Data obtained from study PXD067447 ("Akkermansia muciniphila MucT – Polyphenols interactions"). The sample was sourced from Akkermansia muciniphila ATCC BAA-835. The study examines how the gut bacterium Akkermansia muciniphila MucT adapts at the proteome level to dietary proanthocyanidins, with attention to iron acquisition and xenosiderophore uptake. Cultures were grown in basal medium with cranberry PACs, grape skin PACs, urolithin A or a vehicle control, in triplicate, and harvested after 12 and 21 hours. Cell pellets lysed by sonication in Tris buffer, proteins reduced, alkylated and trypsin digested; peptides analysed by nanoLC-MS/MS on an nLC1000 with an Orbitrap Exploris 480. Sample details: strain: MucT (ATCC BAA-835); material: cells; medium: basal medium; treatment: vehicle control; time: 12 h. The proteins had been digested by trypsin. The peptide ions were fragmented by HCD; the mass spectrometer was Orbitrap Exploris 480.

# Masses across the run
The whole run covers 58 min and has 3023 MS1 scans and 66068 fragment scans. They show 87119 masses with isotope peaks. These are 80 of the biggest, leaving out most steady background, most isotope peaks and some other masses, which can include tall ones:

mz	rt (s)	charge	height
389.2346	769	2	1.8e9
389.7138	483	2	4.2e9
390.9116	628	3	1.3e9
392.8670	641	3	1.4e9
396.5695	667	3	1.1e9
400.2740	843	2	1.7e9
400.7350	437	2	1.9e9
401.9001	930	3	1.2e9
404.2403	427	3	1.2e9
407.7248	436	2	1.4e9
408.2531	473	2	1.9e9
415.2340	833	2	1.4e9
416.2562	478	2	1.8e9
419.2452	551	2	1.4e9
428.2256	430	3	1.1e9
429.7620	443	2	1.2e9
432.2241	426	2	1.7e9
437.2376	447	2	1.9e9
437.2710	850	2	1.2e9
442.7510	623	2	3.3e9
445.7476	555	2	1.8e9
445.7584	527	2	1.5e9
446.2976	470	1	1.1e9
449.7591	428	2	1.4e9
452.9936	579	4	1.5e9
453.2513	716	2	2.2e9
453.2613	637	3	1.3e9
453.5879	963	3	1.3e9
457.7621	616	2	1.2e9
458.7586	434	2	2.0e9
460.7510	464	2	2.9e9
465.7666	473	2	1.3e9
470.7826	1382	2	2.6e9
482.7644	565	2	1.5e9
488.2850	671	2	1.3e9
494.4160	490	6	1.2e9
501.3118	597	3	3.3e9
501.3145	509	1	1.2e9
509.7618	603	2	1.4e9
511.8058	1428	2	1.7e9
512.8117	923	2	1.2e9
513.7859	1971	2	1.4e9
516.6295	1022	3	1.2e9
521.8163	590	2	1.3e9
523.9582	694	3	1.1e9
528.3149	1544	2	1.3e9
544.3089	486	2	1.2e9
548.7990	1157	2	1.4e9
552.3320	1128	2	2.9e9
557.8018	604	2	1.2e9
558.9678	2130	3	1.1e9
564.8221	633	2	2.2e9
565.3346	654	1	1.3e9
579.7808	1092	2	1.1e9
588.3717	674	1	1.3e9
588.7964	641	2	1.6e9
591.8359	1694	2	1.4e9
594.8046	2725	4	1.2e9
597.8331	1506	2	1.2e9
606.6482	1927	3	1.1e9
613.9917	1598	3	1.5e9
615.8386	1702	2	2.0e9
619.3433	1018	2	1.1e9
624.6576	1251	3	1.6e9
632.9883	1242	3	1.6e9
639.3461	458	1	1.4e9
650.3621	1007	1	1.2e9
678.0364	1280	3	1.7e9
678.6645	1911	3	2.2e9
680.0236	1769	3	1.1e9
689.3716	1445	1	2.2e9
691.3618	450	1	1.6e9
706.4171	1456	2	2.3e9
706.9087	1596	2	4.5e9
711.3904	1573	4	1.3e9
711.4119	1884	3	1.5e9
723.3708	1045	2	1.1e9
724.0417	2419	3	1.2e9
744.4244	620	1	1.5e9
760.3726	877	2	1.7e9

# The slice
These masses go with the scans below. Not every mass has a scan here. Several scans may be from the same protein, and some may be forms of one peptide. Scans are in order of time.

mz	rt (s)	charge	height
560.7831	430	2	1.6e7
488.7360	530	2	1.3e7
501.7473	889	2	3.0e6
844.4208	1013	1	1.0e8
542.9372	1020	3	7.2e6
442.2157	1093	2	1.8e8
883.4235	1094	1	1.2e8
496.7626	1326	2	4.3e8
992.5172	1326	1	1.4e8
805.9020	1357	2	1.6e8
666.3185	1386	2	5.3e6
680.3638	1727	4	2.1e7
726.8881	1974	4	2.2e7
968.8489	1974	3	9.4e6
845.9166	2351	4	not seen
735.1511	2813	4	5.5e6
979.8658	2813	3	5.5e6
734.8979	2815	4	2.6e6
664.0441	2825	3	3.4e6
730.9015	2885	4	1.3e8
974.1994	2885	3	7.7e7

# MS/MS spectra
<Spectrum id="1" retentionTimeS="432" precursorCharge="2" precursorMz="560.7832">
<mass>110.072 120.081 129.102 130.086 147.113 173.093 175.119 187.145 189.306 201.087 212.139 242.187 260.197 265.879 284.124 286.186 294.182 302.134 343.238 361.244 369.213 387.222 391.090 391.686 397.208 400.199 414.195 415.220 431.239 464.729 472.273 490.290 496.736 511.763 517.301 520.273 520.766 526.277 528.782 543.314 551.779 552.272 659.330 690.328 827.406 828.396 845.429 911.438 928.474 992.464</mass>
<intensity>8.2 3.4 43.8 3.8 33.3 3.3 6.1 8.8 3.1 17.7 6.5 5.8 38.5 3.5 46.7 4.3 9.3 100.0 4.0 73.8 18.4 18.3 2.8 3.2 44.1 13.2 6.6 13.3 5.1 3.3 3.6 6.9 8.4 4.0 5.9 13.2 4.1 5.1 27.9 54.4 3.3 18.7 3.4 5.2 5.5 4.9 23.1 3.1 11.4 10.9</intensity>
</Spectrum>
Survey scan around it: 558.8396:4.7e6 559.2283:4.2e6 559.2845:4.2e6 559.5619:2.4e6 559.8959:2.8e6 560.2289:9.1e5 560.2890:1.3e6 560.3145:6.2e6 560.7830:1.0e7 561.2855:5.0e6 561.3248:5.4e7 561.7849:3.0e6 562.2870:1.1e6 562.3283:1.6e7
Shortlist:
1. KM(+15.99)SVNNHFK, very strong, 99%
Annotation: 110.072 Imm-H | 120.081 Imm-F | 129.102 y1-H2O | 130.086 y1-NH3 | 147.113 y1 | 212.139 b2-CH4SO | 294.182 y2 | 414.195 b7(2+) | 431.239 y3 | 496.736 y8(2+) | 528.782 precursor-CH4SO(2+) | 551.779 precursor-H2O(2+) | 552.272 precursor-NH3(2+) | 659.330 y5 | 690.328 b6 | 828.396 y7-NH3 | 845.429 y7 | 992.464 y8

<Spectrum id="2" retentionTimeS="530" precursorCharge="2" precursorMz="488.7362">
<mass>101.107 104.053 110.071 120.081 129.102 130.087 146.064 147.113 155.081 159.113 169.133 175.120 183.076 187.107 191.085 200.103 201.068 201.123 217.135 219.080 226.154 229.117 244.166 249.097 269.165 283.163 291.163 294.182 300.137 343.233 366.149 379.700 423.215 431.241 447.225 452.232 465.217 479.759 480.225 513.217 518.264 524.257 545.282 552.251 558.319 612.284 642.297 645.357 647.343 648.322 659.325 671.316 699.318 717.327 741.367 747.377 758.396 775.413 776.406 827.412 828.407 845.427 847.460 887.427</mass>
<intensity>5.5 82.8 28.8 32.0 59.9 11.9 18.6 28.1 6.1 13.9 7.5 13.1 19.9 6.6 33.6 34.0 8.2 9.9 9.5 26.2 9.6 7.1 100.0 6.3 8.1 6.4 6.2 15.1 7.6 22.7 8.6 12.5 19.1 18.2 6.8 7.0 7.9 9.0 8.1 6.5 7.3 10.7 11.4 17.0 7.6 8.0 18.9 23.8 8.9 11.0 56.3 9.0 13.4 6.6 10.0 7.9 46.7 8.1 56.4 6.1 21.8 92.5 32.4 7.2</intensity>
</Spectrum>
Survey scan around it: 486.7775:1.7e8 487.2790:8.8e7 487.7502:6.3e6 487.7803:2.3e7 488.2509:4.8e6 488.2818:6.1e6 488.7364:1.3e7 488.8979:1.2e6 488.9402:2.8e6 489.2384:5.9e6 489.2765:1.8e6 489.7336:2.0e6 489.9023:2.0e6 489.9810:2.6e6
Compared with scan 1, this peptide measures about 144.09 Da lighter. The peaks in common include scan 1's y1, y2, y3, y5 and y7.
Shortlist:
1. MSVNNHFK, very strong, 99%
Annotation: 101.107 Imm-K | 104.053 Imm-M | 110.071 Imm-H | 120.081 Imm-F | 129.102 y1-H2O | 130.087 y1-NH3 | 147.113 y1 | 159.113 int SV-CO | 187.107 int SV | 191.085 a2 | 201.068 b2-H2O | 219.080 b2 | 294.182 y2 | 300.137 b3-H2O | 366.149 int NNH | 379.700 y6(2+) | 423.215 y7(2+) | 431.241 y3 | 465.217 int VNNH | 480.225 precursor-NH3(2+) | 513.217 int NNHF | 545.282 y4 | 642.297 y5-NH3 | 659.325 y5 | 741.367 y6-NH3 | 758.396 y6 | 827.412 y7-H2O | 828.407 y7-NH3 | 845.427 y7

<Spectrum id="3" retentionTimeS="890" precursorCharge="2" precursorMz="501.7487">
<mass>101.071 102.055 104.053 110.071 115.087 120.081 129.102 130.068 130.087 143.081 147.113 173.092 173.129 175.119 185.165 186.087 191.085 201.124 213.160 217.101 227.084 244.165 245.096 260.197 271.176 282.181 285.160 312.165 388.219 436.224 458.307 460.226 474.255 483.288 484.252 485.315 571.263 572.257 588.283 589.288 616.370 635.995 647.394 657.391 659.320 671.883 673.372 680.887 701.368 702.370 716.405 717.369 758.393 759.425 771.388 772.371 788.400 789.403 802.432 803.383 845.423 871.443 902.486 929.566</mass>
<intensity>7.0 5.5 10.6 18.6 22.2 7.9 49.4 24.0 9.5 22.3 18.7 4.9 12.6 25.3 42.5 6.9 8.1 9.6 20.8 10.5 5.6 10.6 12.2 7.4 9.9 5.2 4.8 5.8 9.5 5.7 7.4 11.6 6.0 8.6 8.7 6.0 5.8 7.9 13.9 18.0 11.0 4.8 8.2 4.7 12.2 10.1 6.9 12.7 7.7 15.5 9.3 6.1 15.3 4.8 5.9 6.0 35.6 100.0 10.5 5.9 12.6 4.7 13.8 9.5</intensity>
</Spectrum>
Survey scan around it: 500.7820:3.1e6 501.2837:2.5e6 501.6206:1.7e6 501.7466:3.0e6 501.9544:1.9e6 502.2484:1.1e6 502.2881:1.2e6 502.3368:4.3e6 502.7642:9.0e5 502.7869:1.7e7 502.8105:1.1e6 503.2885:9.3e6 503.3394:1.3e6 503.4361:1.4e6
Compared with scan 2, the neutral mass is about 26.02 Da heavier. Shared peaks include that scan's y1, y5, y6 and y7.
Shortlist:
1. (+26.02)-MSVNNHFK, weak, 55%
Annotation: 104.053 Imm-M | 110.071 Imm-H | 120.081 Imm-F | 129.102 y1-H2O | 130.068 a1 | 130.087 y1-NH3 | 147.113 y1 | 217.101 a2 | 227.084 b2-H2O | 245.096 b2 | 572.257 b5 | 659.320 y5 | 758.393 y6 | 845.423 y7

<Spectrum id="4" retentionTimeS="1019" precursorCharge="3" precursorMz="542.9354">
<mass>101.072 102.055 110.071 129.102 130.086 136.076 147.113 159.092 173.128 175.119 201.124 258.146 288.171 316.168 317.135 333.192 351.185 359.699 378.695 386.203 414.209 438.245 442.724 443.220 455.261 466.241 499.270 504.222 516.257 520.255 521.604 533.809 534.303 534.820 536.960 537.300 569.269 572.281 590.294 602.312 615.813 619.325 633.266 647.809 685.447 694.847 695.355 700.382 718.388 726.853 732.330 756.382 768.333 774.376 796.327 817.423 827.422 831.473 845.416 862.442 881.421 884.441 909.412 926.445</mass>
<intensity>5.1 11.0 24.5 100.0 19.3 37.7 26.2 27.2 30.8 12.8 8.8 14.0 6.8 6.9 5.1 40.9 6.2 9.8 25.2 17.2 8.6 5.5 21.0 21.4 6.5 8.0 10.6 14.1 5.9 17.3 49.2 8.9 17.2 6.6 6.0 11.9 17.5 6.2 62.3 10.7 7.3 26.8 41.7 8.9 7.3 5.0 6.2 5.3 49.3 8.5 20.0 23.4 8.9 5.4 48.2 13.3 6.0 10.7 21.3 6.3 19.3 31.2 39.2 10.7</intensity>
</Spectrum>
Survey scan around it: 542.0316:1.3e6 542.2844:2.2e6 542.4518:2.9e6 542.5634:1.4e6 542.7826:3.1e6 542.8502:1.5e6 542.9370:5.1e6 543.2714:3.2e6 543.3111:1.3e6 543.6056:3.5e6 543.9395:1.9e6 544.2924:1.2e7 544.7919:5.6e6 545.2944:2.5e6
Shortlist:
1. RAM(+15.99)EEYIKGAEWK, very strong, 99%
Annotation: 102.055 Imm-E | 129.102 y1-H2O | 130.086 y1-NH3 | 136.076 Imm-Y | 147.113 y1 | 159.092 Imm-W | 316.168 y2-NH3 | 317.135 b5(2+) | 333.192 y2 | 351.185 y6-NH3(2+) | 359.699 y6(2+) | 386.203 int KGAE | 504.222 b4 | 521.604 precursor-CH4SO(3+) | 569.269 b5-CH4SO | 572.281 y5-H2O | 590.294 y5 | 633.266 b5 | 647.809 b11(2+) | 700.382 y6-H2O | 718.388 y6 | 732.330 b12-NH3(2+) | 768.333 a6 | 796.327 b6 | 831.473 y7 | 845.416 b7-CH4SO | 881.421 a7 | 909.412 b7

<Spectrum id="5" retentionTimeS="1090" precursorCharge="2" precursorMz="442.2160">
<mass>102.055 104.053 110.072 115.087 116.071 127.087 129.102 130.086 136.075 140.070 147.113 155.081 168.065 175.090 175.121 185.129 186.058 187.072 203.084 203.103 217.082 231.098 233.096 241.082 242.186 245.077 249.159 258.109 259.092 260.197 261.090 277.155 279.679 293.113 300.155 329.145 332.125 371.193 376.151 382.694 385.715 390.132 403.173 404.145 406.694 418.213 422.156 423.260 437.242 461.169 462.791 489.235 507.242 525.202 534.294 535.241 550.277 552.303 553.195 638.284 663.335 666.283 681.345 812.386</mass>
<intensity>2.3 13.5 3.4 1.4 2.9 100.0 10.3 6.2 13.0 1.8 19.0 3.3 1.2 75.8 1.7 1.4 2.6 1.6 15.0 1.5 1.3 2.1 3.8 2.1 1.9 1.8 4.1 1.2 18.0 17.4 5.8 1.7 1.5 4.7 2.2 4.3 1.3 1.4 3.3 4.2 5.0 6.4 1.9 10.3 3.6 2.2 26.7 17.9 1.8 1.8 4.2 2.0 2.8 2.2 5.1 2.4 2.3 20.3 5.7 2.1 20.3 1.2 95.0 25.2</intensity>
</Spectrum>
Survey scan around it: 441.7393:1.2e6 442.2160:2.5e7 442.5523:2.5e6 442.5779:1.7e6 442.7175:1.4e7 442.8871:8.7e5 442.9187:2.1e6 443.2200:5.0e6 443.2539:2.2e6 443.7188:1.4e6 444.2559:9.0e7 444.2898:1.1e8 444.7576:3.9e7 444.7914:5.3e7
Shortlist:
1. AMEEYIK, very strong, 99%
Annotation: 102.055 Imm-E | 104.053 Imm-M | 129.102 y1-H2O | 130.086 y1-NH3 | 136.075 Imm-Y | 147.113 y1 | 175.090 a2 | 203.084 b2 | 231.098 int EE-CO | 233.096 int ME-CO | 241.082 int EE-H2O | 242.186 y2-H2O | 249.159 int YI-CO | 259.092 int EE | 260.197 y2 | 261.090 int ME | 277.155 int YI | 293.113 int EY | 332.125 b3 | 390.132 int MEE | 404.145 int EEY-H2O | 406.694 y6(2+) | 422.156 int EEY | 423.260 y3 | 461.169 b4 | 534.294 y4-H2O | 535.241 int EEYI | 552.303 y4 | 553.195 int MEEY | 663.335 y5-H2O | 681.345 y5 | 812.386 y6

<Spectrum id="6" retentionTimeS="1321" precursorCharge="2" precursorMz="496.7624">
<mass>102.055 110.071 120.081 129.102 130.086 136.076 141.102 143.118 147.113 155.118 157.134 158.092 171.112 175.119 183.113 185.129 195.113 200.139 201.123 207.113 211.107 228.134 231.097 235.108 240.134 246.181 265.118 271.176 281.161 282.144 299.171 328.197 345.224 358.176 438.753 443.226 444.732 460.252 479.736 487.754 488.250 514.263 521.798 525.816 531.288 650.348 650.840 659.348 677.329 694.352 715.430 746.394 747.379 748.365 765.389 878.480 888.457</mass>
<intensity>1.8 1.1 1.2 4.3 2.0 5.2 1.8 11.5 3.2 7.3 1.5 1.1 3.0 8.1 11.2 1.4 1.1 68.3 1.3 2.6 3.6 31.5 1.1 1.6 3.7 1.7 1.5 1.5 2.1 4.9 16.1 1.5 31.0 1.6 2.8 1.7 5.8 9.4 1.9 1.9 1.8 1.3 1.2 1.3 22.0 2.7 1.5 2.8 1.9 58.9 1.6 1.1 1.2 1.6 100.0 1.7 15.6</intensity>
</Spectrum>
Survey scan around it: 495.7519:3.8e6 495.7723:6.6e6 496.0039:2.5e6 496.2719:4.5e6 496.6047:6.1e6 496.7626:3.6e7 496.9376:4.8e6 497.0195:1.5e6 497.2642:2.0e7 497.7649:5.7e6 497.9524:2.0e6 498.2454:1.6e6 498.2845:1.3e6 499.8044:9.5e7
Shortlist:
1. NLAYADGLR, very strong, 99%
Annotation: 136.076 Imm-Y | 143.118 int GL-CO | 157.134 int LA-CO | 158.092 y1-NH3 | 171.112 int GL | 175.119 y1 | 185.129 int LA | 200.139 a2 | 207.113 int AY-CO | 211.107 b2-NH3 | 228.134 b2 | 235.108 int AY | 271.176 a3 | 281.161 b3-H2O | 282.144 b3-NH3 | 299.171 b3 | 328.197 y3-NH3 | 345.224 y3 | 443.226 y4-NH3 | 460.252 y4 | 487.754 precursor-H2O(2+) | 488.250 precursor-NH3(2+) | 514.263 y5-NH3 | 531.288 y5 | 677.329 y6-NH3 | 694.352 y6 | 747.379 y7-H2O | 748.365 y7-NH3 | 765.389 y7 | 878.480 y8

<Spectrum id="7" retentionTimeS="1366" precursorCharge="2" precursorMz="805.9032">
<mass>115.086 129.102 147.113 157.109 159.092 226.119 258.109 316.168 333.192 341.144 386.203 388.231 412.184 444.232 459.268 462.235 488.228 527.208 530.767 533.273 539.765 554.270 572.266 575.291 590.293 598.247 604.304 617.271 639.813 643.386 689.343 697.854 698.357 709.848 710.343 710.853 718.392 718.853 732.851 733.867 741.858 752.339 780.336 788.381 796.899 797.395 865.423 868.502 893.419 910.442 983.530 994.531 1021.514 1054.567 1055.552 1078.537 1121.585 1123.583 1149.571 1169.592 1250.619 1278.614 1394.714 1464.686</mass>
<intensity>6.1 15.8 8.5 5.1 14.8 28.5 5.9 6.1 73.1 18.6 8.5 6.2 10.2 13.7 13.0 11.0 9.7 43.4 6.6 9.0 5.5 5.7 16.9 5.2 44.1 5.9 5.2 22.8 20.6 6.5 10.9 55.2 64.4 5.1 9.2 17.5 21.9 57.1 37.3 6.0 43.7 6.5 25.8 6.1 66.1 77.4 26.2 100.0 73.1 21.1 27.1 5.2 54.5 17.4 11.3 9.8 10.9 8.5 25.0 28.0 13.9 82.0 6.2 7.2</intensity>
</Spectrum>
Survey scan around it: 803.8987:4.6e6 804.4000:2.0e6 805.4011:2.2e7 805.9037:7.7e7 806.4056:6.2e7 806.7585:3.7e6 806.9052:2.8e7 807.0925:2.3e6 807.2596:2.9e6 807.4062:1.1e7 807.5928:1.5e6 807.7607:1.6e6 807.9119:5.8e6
Relative to scan 4, the neutral mass is about 15.99 Da lighter. Recurring here: scan 4's y1, y2, y5 and y6. Moved by the same mass, divided by the ion's charge: that scan's b4 to 488.228, b5 to 617.271, b6 to 780.336, b7 to 893.419, b11(2+) to 639.813.
Shortlist:
1. RAMEEYIKGAEWK, very strong, 99%
Annotation: 129.102 y1-H2O | 147.113 y1 | 159.092 Imm-W | 258.109 int GAE | 316.168 y2-NH3 | 333.192 y2 | 386.203 int KGAE | 462.235 y3 | 488.228 b4 | 530.767 b9-H2O(2+) | 533.273 y4 | 575.291 b10(2+) | 590.293 y5 | 617.271 b5 | 639.813 b11(2+) | 718.392 y6 | 718.853 y12-H2O(2+) | 732.851 b12(2+) | 752.339 a6 | 780.336 b6 | 796.899 precursor-H2O(2+) | 797.395 precursor-NH3(2+) | 865.423 a7 | 893.419 b7 | 994.531 y8 | 1021.514 b8 | 1078.537 b9 | 1121.585 a10 | 1123.583 y9 | 1149.571 b10 | 1250.619 a11 | 1278.614 b11 | 1464.686 b12
Probably mixed in: GSAPQDADPQALAAAAR (2+), giving 388.231 y4 | 459.268 y5 | 643.386 y7 | 868.502 y9 | 983.530 y10 | 1054.567 y11 | 1169.592 y12

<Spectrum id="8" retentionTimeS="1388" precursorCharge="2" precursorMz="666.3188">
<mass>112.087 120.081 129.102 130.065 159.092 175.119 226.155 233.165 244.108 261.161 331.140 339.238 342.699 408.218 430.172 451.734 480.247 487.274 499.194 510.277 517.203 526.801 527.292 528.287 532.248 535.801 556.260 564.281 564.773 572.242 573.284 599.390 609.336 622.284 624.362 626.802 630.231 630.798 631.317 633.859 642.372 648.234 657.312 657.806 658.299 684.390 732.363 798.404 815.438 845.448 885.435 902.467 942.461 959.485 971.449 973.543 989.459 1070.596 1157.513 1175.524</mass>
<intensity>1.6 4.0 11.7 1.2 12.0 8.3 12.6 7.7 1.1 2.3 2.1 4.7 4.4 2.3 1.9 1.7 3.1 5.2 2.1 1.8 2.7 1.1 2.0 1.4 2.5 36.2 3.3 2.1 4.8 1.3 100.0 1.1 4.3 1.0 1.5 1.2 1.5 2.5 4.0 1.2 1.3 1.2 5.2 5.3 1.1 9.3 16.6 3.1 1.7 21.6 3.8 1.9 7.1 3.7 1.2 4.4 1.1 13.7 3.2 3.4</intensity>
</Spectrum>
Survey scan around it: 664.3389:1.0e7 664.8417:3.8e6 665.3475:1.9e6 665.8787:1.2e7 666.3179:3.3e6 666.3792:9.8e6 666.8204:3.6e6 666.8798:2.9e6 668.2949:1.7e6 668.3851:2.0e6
Shortlist:
1. ADWGSMPANARR, very strong, 99%
Annotation: 112.087 Imm-R-NH3 | 159.092 Imm-W | 175.119 y1 | 244.108 int WG | 331.140 int WGS | 342.699 y6(2+) | 408.218 y7(2+) | 430.172 b4 | 451.734 y8(2+) | 480.247 y9(2+) | 499.194 b5-H2O | 510.277 int PANAR | 517.203 b5 | 564.281 y10-H2O(2+) | 564.773 y10-NH3(2+) | 573.284 y10(2+) | 622.284 y11-NH3(2+) | 630.231 b6-H2O | 630.798 y11(2+) | 657.312 precursor-H2O(2+) | 657.806 precursor-NH3(2+) | 684.390 y6 | 798.404 y7-NH3 | 885.435 y8-NH3 | 902.467 y8 | 942.461 y9-NH3 | 959.485 y9 | 1157.513 b11

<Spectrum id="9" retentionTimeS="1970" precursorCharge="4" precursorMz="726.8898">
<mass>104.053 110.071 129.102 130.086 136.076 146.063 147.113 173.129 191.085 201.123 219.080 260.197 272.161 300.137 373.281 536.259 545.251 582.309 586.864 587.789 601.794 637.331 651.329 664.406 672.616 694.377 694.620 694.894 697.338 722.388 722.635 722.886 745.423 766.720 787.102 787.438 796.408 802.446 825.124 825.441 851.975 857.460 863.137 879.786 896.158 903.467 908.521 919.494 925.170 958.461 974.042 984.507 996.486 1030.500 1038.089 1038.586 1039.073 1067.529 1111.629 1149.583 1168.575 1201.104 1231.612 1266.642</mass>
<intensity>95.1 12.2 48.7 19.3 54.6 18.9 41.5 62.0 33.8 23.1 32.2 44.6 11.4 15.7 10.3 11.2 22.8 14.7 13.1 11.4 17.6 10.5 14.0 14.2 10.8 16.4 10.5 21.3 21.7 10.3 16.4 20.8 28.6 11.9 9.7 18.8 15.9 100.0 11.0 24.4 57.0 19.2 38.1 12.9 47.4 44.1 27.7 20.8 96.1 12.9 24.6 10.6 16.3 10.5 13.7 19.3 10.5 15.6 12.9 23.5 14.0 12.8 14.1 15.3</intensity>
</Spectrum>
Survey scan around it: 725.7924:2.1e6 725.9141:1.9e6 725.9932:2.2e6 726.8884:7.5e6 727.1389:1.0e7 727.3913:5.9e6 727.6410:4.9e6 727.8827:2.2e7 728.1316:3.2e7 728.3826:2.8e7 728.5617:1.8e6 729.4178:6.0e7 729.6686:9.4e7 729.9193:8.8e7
Shortlist:
1. MSVNNHFKMLVNTTDRAPALGYAILK, very strong, 99%
Annotation: 104.053 Imm-M | 110.071 Imm-H | 129.102 y1-H2O | 130.086 y1-NH3 | 136.076 Imm-Y | 147.113 y1 | 191.085 a2 | 219.080 b2 | 260.197 y2 | 300.137 b3-H2O | 373.281 y3 | 545.251 b9(2+) | 586.864 y11(2+) | 601.794 b10(2+) | 651.329 b11(2+) | 664.406 y6 | 694.894 y13(2+) | 722.388 precursor-H2O(4+) | 722.635 precursor-NH3(4+) | 722.886 precursor-NH3(4+) isotope | 745.423 y14(2+) | 766.720 b21(3+) | 787.102 y21(3+) | 787.438 y21(3+) isotope | 802.446 y15(2+) | 825.124 y22(3+) | 851.975 y16(2+) | 863.137 y23(3+) | 896.158 y24(3+) | 908.521 y17(2+) | 925.170 y25(3+) | 958.461 b8 | 974.042 y18(2+) | 1038.089 y19(2+) | 1038.586 y19(2+) isotope | 1111.629 y20(2+) | 1149.583 b21(2+) | 1266.642 b23(2+)
Probably mixed in: SIAYTFLYRDPAKTLTAAEVDAAHQR (4+), giving 201.123 b2 | 272.161 b3 | 582.309 y5 | 697.338 y6 | 796.408 y7 | 996.486 y9 | 1067.529 y10 | 1168.575 y11

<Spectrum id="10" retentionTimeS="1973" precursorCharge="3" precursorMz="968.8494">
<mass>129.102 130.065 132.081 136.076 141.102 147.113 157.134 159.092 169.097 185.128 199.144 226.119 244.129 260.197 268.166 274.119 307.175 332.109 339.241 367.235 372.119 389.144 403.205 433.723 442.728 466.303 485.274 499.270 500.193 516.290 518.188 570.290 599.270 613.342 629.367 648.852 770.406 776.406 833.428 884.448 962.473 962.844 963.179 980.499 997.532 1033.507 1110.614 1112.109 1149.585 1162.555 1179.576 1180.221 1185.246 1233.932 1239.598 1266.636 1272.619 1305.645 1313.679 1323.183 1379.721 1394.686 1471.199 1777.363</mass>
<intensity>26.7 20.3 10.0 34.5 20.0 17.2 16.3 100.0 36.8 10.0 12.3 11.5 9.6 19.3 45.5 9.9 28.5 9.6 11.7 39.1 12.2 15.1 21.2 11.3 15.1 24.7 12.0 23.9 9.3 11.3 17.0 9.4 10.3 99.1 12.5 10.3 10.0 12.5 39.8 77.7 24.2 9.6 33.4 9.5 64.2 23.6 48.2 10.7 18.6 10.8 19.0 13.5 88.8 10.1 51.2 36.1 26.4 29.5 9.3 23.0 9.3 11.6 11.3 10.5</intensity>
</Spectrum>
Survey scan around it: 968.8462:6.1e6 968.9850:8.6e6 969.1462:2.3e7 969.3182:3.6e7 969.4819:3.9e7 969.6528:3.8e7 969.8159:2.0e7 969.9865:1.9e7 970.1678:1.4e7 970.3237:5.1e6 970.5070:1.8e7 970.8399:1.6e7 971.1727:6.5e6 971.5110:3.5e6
Same neutral mass as scan 9, at another charge and at about the same time. The peaks in common include that scan's b21(2+), b23(2+), y1 and y2.
Shortlist:
1. MSVNNHFKMLVNTTDRAPALGYAILK, weak, 60%
Annotation: 129.102 y1-H2O | 136.076 Imm-Y | 147.113 y1 | 260.197 y2 | 962.844 precursor-H2O(3+) | 963.179 precursor-NH3(3+) | 980.499 b17(2+) | 1149.585 b21(2+) | 1266.636 b23(2+) | 1323.183 b24(2+) | 1379.721 b25(2+)

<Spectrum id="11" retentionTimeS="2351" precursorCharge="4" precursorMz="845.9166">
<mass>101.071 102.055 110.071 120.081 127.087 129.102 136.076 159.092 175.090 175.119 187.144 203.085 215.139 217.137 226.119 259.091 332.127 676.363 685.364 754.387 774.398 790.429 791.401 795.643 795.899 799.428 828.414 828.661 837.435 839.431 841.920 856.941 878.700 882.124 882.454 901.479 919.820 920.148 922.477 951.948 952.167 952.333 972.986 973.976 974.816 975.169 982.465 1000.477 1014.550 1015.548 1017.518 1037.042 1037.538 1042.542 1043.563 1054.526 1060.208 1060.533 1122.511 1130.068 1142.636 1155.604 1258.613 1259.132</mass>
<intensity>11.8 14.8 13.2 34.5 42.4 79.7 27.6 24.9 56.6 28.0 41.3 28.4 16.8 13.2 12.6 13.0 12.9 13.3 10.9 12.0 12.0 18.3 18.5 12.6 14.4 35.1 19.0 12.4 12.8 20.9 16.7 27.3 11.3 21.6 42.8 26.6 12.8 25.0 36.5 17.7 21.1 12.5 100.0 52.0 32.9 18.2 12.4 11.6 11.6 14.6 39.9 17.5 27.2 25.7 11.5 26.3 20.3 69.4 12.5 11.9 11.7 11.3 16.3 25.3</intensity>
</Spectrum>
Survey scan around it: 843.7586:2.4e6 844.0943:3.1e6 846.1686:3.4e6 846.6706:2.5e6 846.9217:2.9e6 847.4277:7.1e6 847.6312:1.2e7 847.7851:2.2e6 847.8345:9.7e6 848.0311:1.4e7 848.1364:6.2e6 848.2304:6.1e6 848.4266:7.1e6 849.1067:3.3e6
Shortlist:
1. AMEEYIKGAEWKTMDYIRPQYFIQVDR, strong, 90%
Annotation: 101.071 Imm-Q | 102.055 Imm-E | 120.081 Imm-F | 136.076 Imm-Y | 159.092 Imm-W | 175.090 a2 | 175.119 y1 | 203.085 b2 | 332.127 b3 | 790.429 y12-H2O(2+) | 799.428 y12(2+) | 839.431 y20(3+) | 856.941 y13(2+) | 882.124 y21(3+) | 882.454 y21(3+) isotope | 919.820 y22(3+) | 920.148 y22(3+) isotope | 922.477 y14(2+) | 972.986 y15(2+) | 1037.042 y16(2+) | 1037.538 y16(2+) isotope | 1060.208 y25(3+) | 1122.511 b10 | 1130.068 y17(2+) | 1258.613 y20(2+)

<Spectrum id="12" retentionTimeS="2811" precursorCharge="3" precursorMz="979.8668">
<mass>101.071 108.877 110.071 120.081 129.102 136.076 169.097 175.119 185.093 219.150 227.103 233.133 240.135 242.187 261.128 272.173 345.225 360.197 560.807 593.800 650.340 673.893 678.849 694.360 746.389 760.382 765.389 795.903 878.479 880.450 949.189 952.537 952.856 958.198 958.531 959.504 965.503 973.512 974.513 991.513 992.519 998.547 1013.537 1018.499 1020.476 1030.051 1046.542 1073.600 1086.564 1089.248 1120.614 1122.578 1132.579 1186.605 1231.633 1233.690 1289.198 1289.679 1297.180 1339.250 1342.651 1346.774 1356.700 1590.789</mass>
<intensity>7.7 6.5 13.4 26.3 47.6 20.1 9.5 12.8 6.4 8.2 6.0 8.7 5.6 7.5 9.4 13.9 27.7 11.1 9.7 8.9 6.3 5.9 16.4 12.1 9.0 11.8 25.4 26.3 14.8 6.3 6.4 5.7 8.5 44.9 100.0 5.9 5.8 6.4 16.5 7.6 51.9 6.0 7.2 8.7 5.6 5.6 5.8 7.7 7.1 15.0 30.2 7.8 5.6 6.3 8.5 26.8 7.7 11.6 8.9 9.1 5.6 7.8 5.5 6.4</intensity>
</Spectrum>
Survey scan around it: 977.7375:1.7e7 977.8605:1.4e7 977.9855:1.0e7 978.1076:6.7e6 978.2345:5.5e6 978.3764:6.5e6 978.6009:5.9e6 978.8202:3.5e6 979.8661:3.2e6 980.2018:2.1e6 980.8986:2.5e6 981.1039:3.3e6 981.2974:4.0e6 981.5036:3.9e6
Shortlist:
1. M(+15.99)LVNTTDRAPALGYAILKNLAYADGLR with an M+1 precursor, very strong, 99%
Annotation: 136.076 Imm-Y | 169.097 int AP | 175.119 y1 | 233.133 a2 | 240.135 int APA | 242.187 int LK | 261.128 b2 | 345.225 y3 | 360.197 b3 | 560.807 y10(2+) | 593.800 b11(2+) | 650.340 b12(2+) | 673.893 y12(2+) | 678.849 b13(2+) | 694.360 y6 | 760.382 b14(2+) | 765.389 y7 | 795.903 b15(2+) | 878.479 y8 | 958.198 precursor-CH4SO(3+) | 958.531 precursor-CH4SO(3+) isotope | 973.512 precursor-H2O(3+) | 974.513 y9-H2O | 992.519 y9 | 1018.499 b9 | 1030.051 b19(2+) | 1073.600 y20(2+) | 1120.614 y10 | 1186.605 b11 | 1233.690 y11 | 1289.198 y24(2+) | 1346.774 y12 | 1356.700 b13 | 1590.789 b15

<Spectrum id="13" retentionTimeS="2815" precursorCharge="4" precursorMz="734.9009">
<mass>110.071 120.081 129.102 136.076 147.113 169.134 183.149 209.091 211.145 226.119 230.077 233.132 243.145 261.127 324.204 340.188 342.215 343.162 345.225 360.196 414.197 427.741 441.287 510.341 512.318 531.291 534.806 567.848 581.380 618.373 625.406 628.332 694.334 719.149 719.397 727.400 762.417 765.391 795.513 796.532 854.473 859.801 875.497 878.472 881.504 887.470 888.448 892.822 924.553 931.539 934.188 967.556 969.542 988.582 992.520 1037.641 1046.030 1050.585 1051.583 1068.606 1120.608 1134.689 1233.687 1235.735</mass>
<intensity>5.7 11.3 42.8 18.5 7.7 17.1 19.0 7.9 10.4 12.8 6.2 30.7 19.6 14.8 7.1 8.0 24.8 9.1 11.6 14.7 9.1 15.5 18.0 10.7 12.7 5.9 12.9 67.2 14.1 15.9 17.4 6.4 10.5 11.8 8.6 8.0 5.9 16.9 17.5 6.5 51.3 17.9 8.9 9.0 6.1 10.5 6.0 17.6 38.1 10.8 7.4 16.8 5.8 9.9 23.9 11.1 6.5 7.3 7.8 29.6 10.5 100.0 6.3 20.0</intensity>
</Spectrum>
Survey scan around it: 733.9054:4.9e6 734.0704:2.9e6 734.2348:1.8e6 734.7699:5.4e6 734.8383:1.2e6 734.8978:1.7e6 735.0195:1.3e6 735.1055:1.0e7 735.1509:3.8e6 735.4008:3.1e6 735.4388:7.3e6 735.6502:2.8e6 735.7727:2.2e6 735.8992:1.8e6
Relative to scan 6, this peptide measures about 1944.06 Da heavier. Recurring here: that scan's y3, y5, y7 and y8.
Shortlist:
1. M(+15.99)LVNTTDRAPALGYAILKNLAYADGLR, strong, 90%
Annotation: 136.076 Imm-Y | 233.132 a2 | 261.127 b2 | 345.225 y3 | 360.196 b3 | 531.291 y5 | 765.391 y7 | 859.801 y24(3+) | 878.472 y8 | 892.822 y25(3+) | 992.520 y9 | 1120.608 y10 | 1233.687 y11
Probably mixed in: NKVVAINDLTPIETIAHLLK (3+), giving 147.113 y1 | 243.145 b2 | 342.215 b3 | 510.341 y4 | 512.318 b5 | 581.380 y5 | 625.406 b6 | 795.513 y7 | 854.473 b8 | 924.553 y8 | 967.556 b9 | 1037.641 y9 | 1068.606 b10 | 1134.689 y10 | 1235.735 y11

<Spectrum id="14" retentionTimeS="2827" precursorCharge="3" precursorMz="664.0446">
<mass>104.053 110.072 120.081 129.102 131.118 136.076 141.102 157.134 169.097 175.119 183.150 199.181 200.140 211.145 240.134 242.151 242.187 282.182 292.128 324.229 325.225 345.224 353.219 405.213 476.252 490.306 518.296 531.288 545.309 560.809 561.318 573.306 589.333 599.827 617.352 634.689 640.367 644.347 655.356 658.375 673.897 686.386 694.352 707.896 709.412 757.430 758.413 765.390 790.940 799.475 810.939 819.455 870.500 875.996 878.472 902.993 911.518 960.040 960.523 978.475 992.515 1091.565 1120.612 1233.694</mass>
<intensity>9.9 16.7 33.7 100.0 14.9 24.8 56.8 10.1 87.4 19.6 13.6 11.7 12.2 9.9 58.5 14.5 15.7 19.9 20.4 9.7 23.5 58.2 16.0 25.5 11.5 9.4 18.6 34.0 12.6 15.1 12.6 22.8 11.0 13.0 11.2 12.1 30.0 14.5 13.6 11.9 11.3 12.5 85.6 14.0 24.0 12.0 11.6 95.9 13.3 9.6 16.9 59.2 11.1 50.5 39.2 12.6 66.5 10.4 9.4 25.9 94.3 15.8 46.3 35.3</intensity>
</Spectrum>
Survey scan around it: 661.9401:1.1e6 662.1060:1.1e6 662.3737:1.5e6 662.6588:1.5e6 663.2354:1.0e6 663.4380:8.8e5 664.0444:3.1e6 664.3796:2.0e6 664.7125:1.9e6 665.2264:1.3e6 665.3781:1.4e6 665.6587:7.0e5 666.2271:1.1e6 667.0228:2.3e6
Against scan 6, the neutral mass is about 997.60 Da heavier. Shared peaks include scan 6's y1, y3, y5, y6, y7 and y8.
Shortlist:
1. APALGYAILKNLAYADGLR, very strong, 99%
Annotation: 136.076 Imm-Y | 141.102 a2 | 169.097 b2 | 175.119 y1 | 240.134 b3 | 242.151 int ALG | 242.187 int LK | 282.182 int PAL | 292.128 int GYA | 325.225 a4 | 345.224 y3 | 353.219 b4 | 405.213 int ALGY | 531.288 y5 | 545.309 a6 | 560.809 y10(2+) | 573.306 b6 | 617.352 y11(2+) | 640.367 y18(3+) | 644.347 b7 | 673.897 y12(2+) | 694.352 y6 | 709.412 y13(2+) | 757.430 b8 | 765.390 y7 | 790.940 y14(2+) | 810.939 y15-NH3(2+) | 819.455 y15(2+) | 870.500 b9 | 875.996 y16(2+) | 878.472 y8 | 902.993 y17-NH3(2+) | 911.518 y17(2+) | 960.040 y18(2+) | 992.515 y9 | 1120.612 y10 | 1233.694 y11

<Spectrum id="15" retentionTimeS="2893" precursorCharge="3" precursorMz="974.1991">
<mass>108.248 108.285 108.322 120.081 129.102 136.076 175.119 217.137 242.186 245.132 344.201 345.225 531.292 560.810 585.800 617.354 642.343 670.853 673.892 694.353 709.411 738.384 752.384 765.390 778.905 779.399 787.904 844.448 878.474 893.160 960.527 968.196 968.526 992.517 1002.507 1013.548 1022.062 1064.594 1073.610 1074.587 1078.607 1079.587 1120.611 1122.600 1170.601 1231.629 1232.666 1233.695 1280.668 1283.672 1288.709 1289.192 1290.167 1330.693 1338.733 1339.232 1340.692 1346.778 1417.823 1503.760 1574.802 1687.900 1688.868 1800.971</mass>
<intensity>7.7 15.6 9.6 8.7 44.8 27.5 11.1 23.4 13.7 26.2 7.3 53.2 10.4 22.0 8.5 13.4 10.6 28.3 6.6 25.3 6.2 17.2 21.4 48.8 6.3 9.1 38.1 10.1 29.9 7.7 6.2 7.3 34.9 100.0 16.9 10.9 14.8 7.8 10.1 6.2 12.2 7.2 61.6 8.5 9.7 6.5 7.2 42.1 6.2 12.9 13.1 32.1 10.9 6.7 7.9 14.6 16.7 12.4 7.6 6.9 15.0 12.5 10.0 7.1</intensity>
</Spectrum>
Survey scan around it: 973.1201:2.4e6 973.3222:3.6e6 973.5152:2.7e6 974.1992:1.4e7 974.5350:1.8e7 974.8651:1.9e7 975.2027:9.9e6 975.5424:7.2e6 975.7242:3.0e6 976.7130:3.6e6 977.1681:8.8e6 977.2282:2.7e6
Relative to scan 13, this peptide measures about 16.00 Da lighter. Shared peaks include scan 13's y3, y5, y7, y8, y9, y10 and y11. Shifted by that mass: scan 13's b2 to 245.132, b3 to 344.201.
Shortlist:
1. MLVNTTDRAPALGYAILKNLAYADGLR, very strong, 99%
Annotation: 136.076 Imm-Y | 175.119 y1 | 217.137 a2 | 242.186 int LK | 245.132 b2 | 344.201 b3 | 345.225 y3 | 531.292 y5 | 560.810 y10(2+) | 585.800 b11(2+) | 617.354 y11(2+) | 642.343 b12(2+) | 670.853 b13(2+) | 673.892 y12(2+) | 694.353 y6 | 709.411 y13(2+) | 752.384 b14(2+) | 765.390 y7 | 778.905 b15-H2O(2+) | 779.399 b15-NH3(2+) | 787.904 b15(2+) | 844.448 b16(2+) | 878.474 y8 | 968.196 precursor-H2O(3+) | 968.526 precursor-NH3(3+) | 992.517 y9 | 1002.507 b9 | 1013.548 b19-NH3(2+) | 1022.062 b19(2+) | 1073.610 y20(2+) | 1078.607 b20(2+) | 1120.611 y10 | 1122.600 y21-NH3(2+) | 1170.601 b11 | 1233.695 y11 | 1280.668 y24-NH3(2+) | 1283.672 b12 | 1289.192 y24(2+) | 1338.733 y25(2+) | 1339.232 y25(2+) isotope | 1340.692 b13 | 1346.778 y12 | 1417.823 y13 | 1503.760 b14 | 1574.802 b15 | 1687.900 b16 | 1800.971 b17

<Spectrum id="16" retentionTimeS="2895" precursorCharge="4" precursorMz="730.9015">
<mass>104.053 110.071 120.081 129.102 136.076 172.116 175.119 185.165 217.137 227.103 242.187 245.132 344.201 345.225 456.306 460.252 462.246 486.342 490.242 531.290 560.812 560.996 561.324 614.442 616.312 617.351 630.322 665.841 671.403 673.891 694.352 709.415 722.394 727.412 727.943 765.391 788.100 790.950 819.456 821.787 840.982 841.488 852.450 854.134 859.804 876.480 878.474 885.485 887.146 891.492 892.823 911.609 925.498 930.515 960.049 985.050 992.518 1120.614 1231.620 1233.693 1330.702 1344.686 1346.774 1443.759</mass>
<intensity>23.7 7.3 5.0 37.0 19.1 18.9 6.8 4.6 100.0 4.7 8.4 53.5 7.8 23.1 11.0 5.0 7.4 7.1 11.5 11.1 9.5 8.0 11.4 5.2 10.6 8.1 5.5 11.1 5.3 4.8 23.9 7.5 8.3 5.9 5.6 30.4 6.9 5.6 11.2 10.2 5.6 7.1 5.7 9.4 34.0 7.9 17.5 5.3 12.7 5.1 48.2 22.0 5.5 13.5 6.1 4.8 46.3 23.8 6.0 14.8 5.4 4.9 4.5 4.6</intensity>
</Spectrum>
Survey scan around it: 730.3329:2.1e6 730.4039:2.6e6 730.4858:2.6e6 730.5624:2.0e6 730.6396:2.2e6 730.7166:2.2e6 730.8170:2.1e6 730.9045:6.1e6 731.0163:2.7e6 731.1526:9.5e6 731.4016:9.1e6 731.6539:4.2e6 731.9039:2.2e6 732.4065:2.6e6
Same neutral mass as scan 15, in a different charge state and at about the same time. Recurring here: scan 15's y9, y10, y10(2+), y11, y11(2+), y12, y12(2+) and y13(2+).
Shortlist:
1. MLVNTTDRAPALGYAILKNLAYADGLR, very strong, 99%
Annotation: 104.053 Imm-M | 136.076 Imm-Y | 175.119 y1 | 217.137 a2 | 242.187 int LK | 245.132 b2 | 344.201 b3 | 345.225 y3 | 460.252 y4 | 531.290 y5 | 560.812 y10(2+) | 617.351 y11(2+) | 673.891 y12(2+) | 694.352 y6 | 709.415 y13(2+) | 765.391 y7 | 788.100 y22(3+) | 790.950 y14(2+) | 819.456 y15(2+) | 821.787 y23(3+) | 859.804 y24(3+) | 878.474 y8 | 892.823 y25(3+) | 930.515 y26(3+) | 960.049 y18(2+) | 992.518 y9 | 1120.614 y10 | 1233.693 y11 | 1346.774 y12

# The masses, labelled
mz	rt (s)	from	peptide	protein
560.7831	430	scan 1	KM(+15.99)SVNNHFK	Uncharacterized protein (B2UM31)
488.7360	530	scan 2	MSVNNHFK	Uncharacterized protein (B2UM31)
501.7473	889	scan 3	(+26.02)-MSVNNHFK (uncertain)	Uncharacterized protein (B2UM31), if the peptide is right
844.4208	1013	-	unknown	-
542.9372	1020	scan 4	RAM(+15.99)EEYIKGAEWK	Uncharacterized protein (B2UM31)
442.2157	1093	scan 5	AMEEYIK	Uncharacterized protein (B2UM31)
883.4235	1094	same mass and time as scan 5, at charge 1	AMEEYIK	Uncharacterized protein (B2UM31)
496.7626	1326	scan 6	NLAYADGLR	Uncharacterized protein (B2UM31)
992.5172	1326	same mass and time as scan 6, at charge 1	NLAYADGLR	Uncharacterized protein (B2UM31)
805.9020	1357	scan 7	RAMEEYIKGAEWK	Uncharacterized protein (B2UM31)
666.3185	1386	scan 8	ADWGSMPANARR	Uncharacterized protein (B2UM31)
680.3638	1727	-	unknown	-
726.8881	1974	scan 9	MSVNNHFKMLVNTTDRAPALGYAILK	Uncharacterized protein (B2UM31)
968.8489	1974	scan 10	MSVNNHFKMLVNTTDRAPALGYAILK (uncertain)	Uncharacterized protein (B2UM31), if the peptide is right
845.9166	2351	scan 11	AMEEYIKGAEWKTMDYIRPQYFIQVDR	Uncharacterized protein (B2UM31)
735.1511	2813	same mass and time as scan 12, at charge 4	M(+15.99)LVNTTDRAPALGYAILKNLAYADGLR with an M+1 precursor	Uncharacterized protein (B2UM31)
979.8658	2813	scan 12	M(+15.99)LVNTTDRAPALGYAILKNLAYADGLR with an M+1 precursor	Uncharacterized protein (B2UM31)
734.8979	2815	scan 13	M(+15.99)LVNTTDRAPALGYAILKNLAYADGLR	Uncharacterized protein (B2UM31)
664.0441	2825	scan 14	APALGYAILKNLAYADGLR	Uncharacterized protein (B2UM31)
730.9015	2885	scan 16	MLVNTTDRAPALGYAILKNLAYADGLR	Uncharacterized protein (B2UM31)
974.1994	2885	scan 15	MLVNTTDRAPALGYAILKNLAYADGLR	Uncharacterized protein (B2UM31)

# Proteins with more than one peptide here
- Scans 1, 2, 4, 5, 6, 7, 8, 9, 11, 12, 13, 14, 15 and 16: 10 peptides of Uncharacterized protein (Amuc_1656, B2UM31). These scans cover residues 76-114 and 141-176 of its 263 residues. Scans 3 and 10 may belong here too.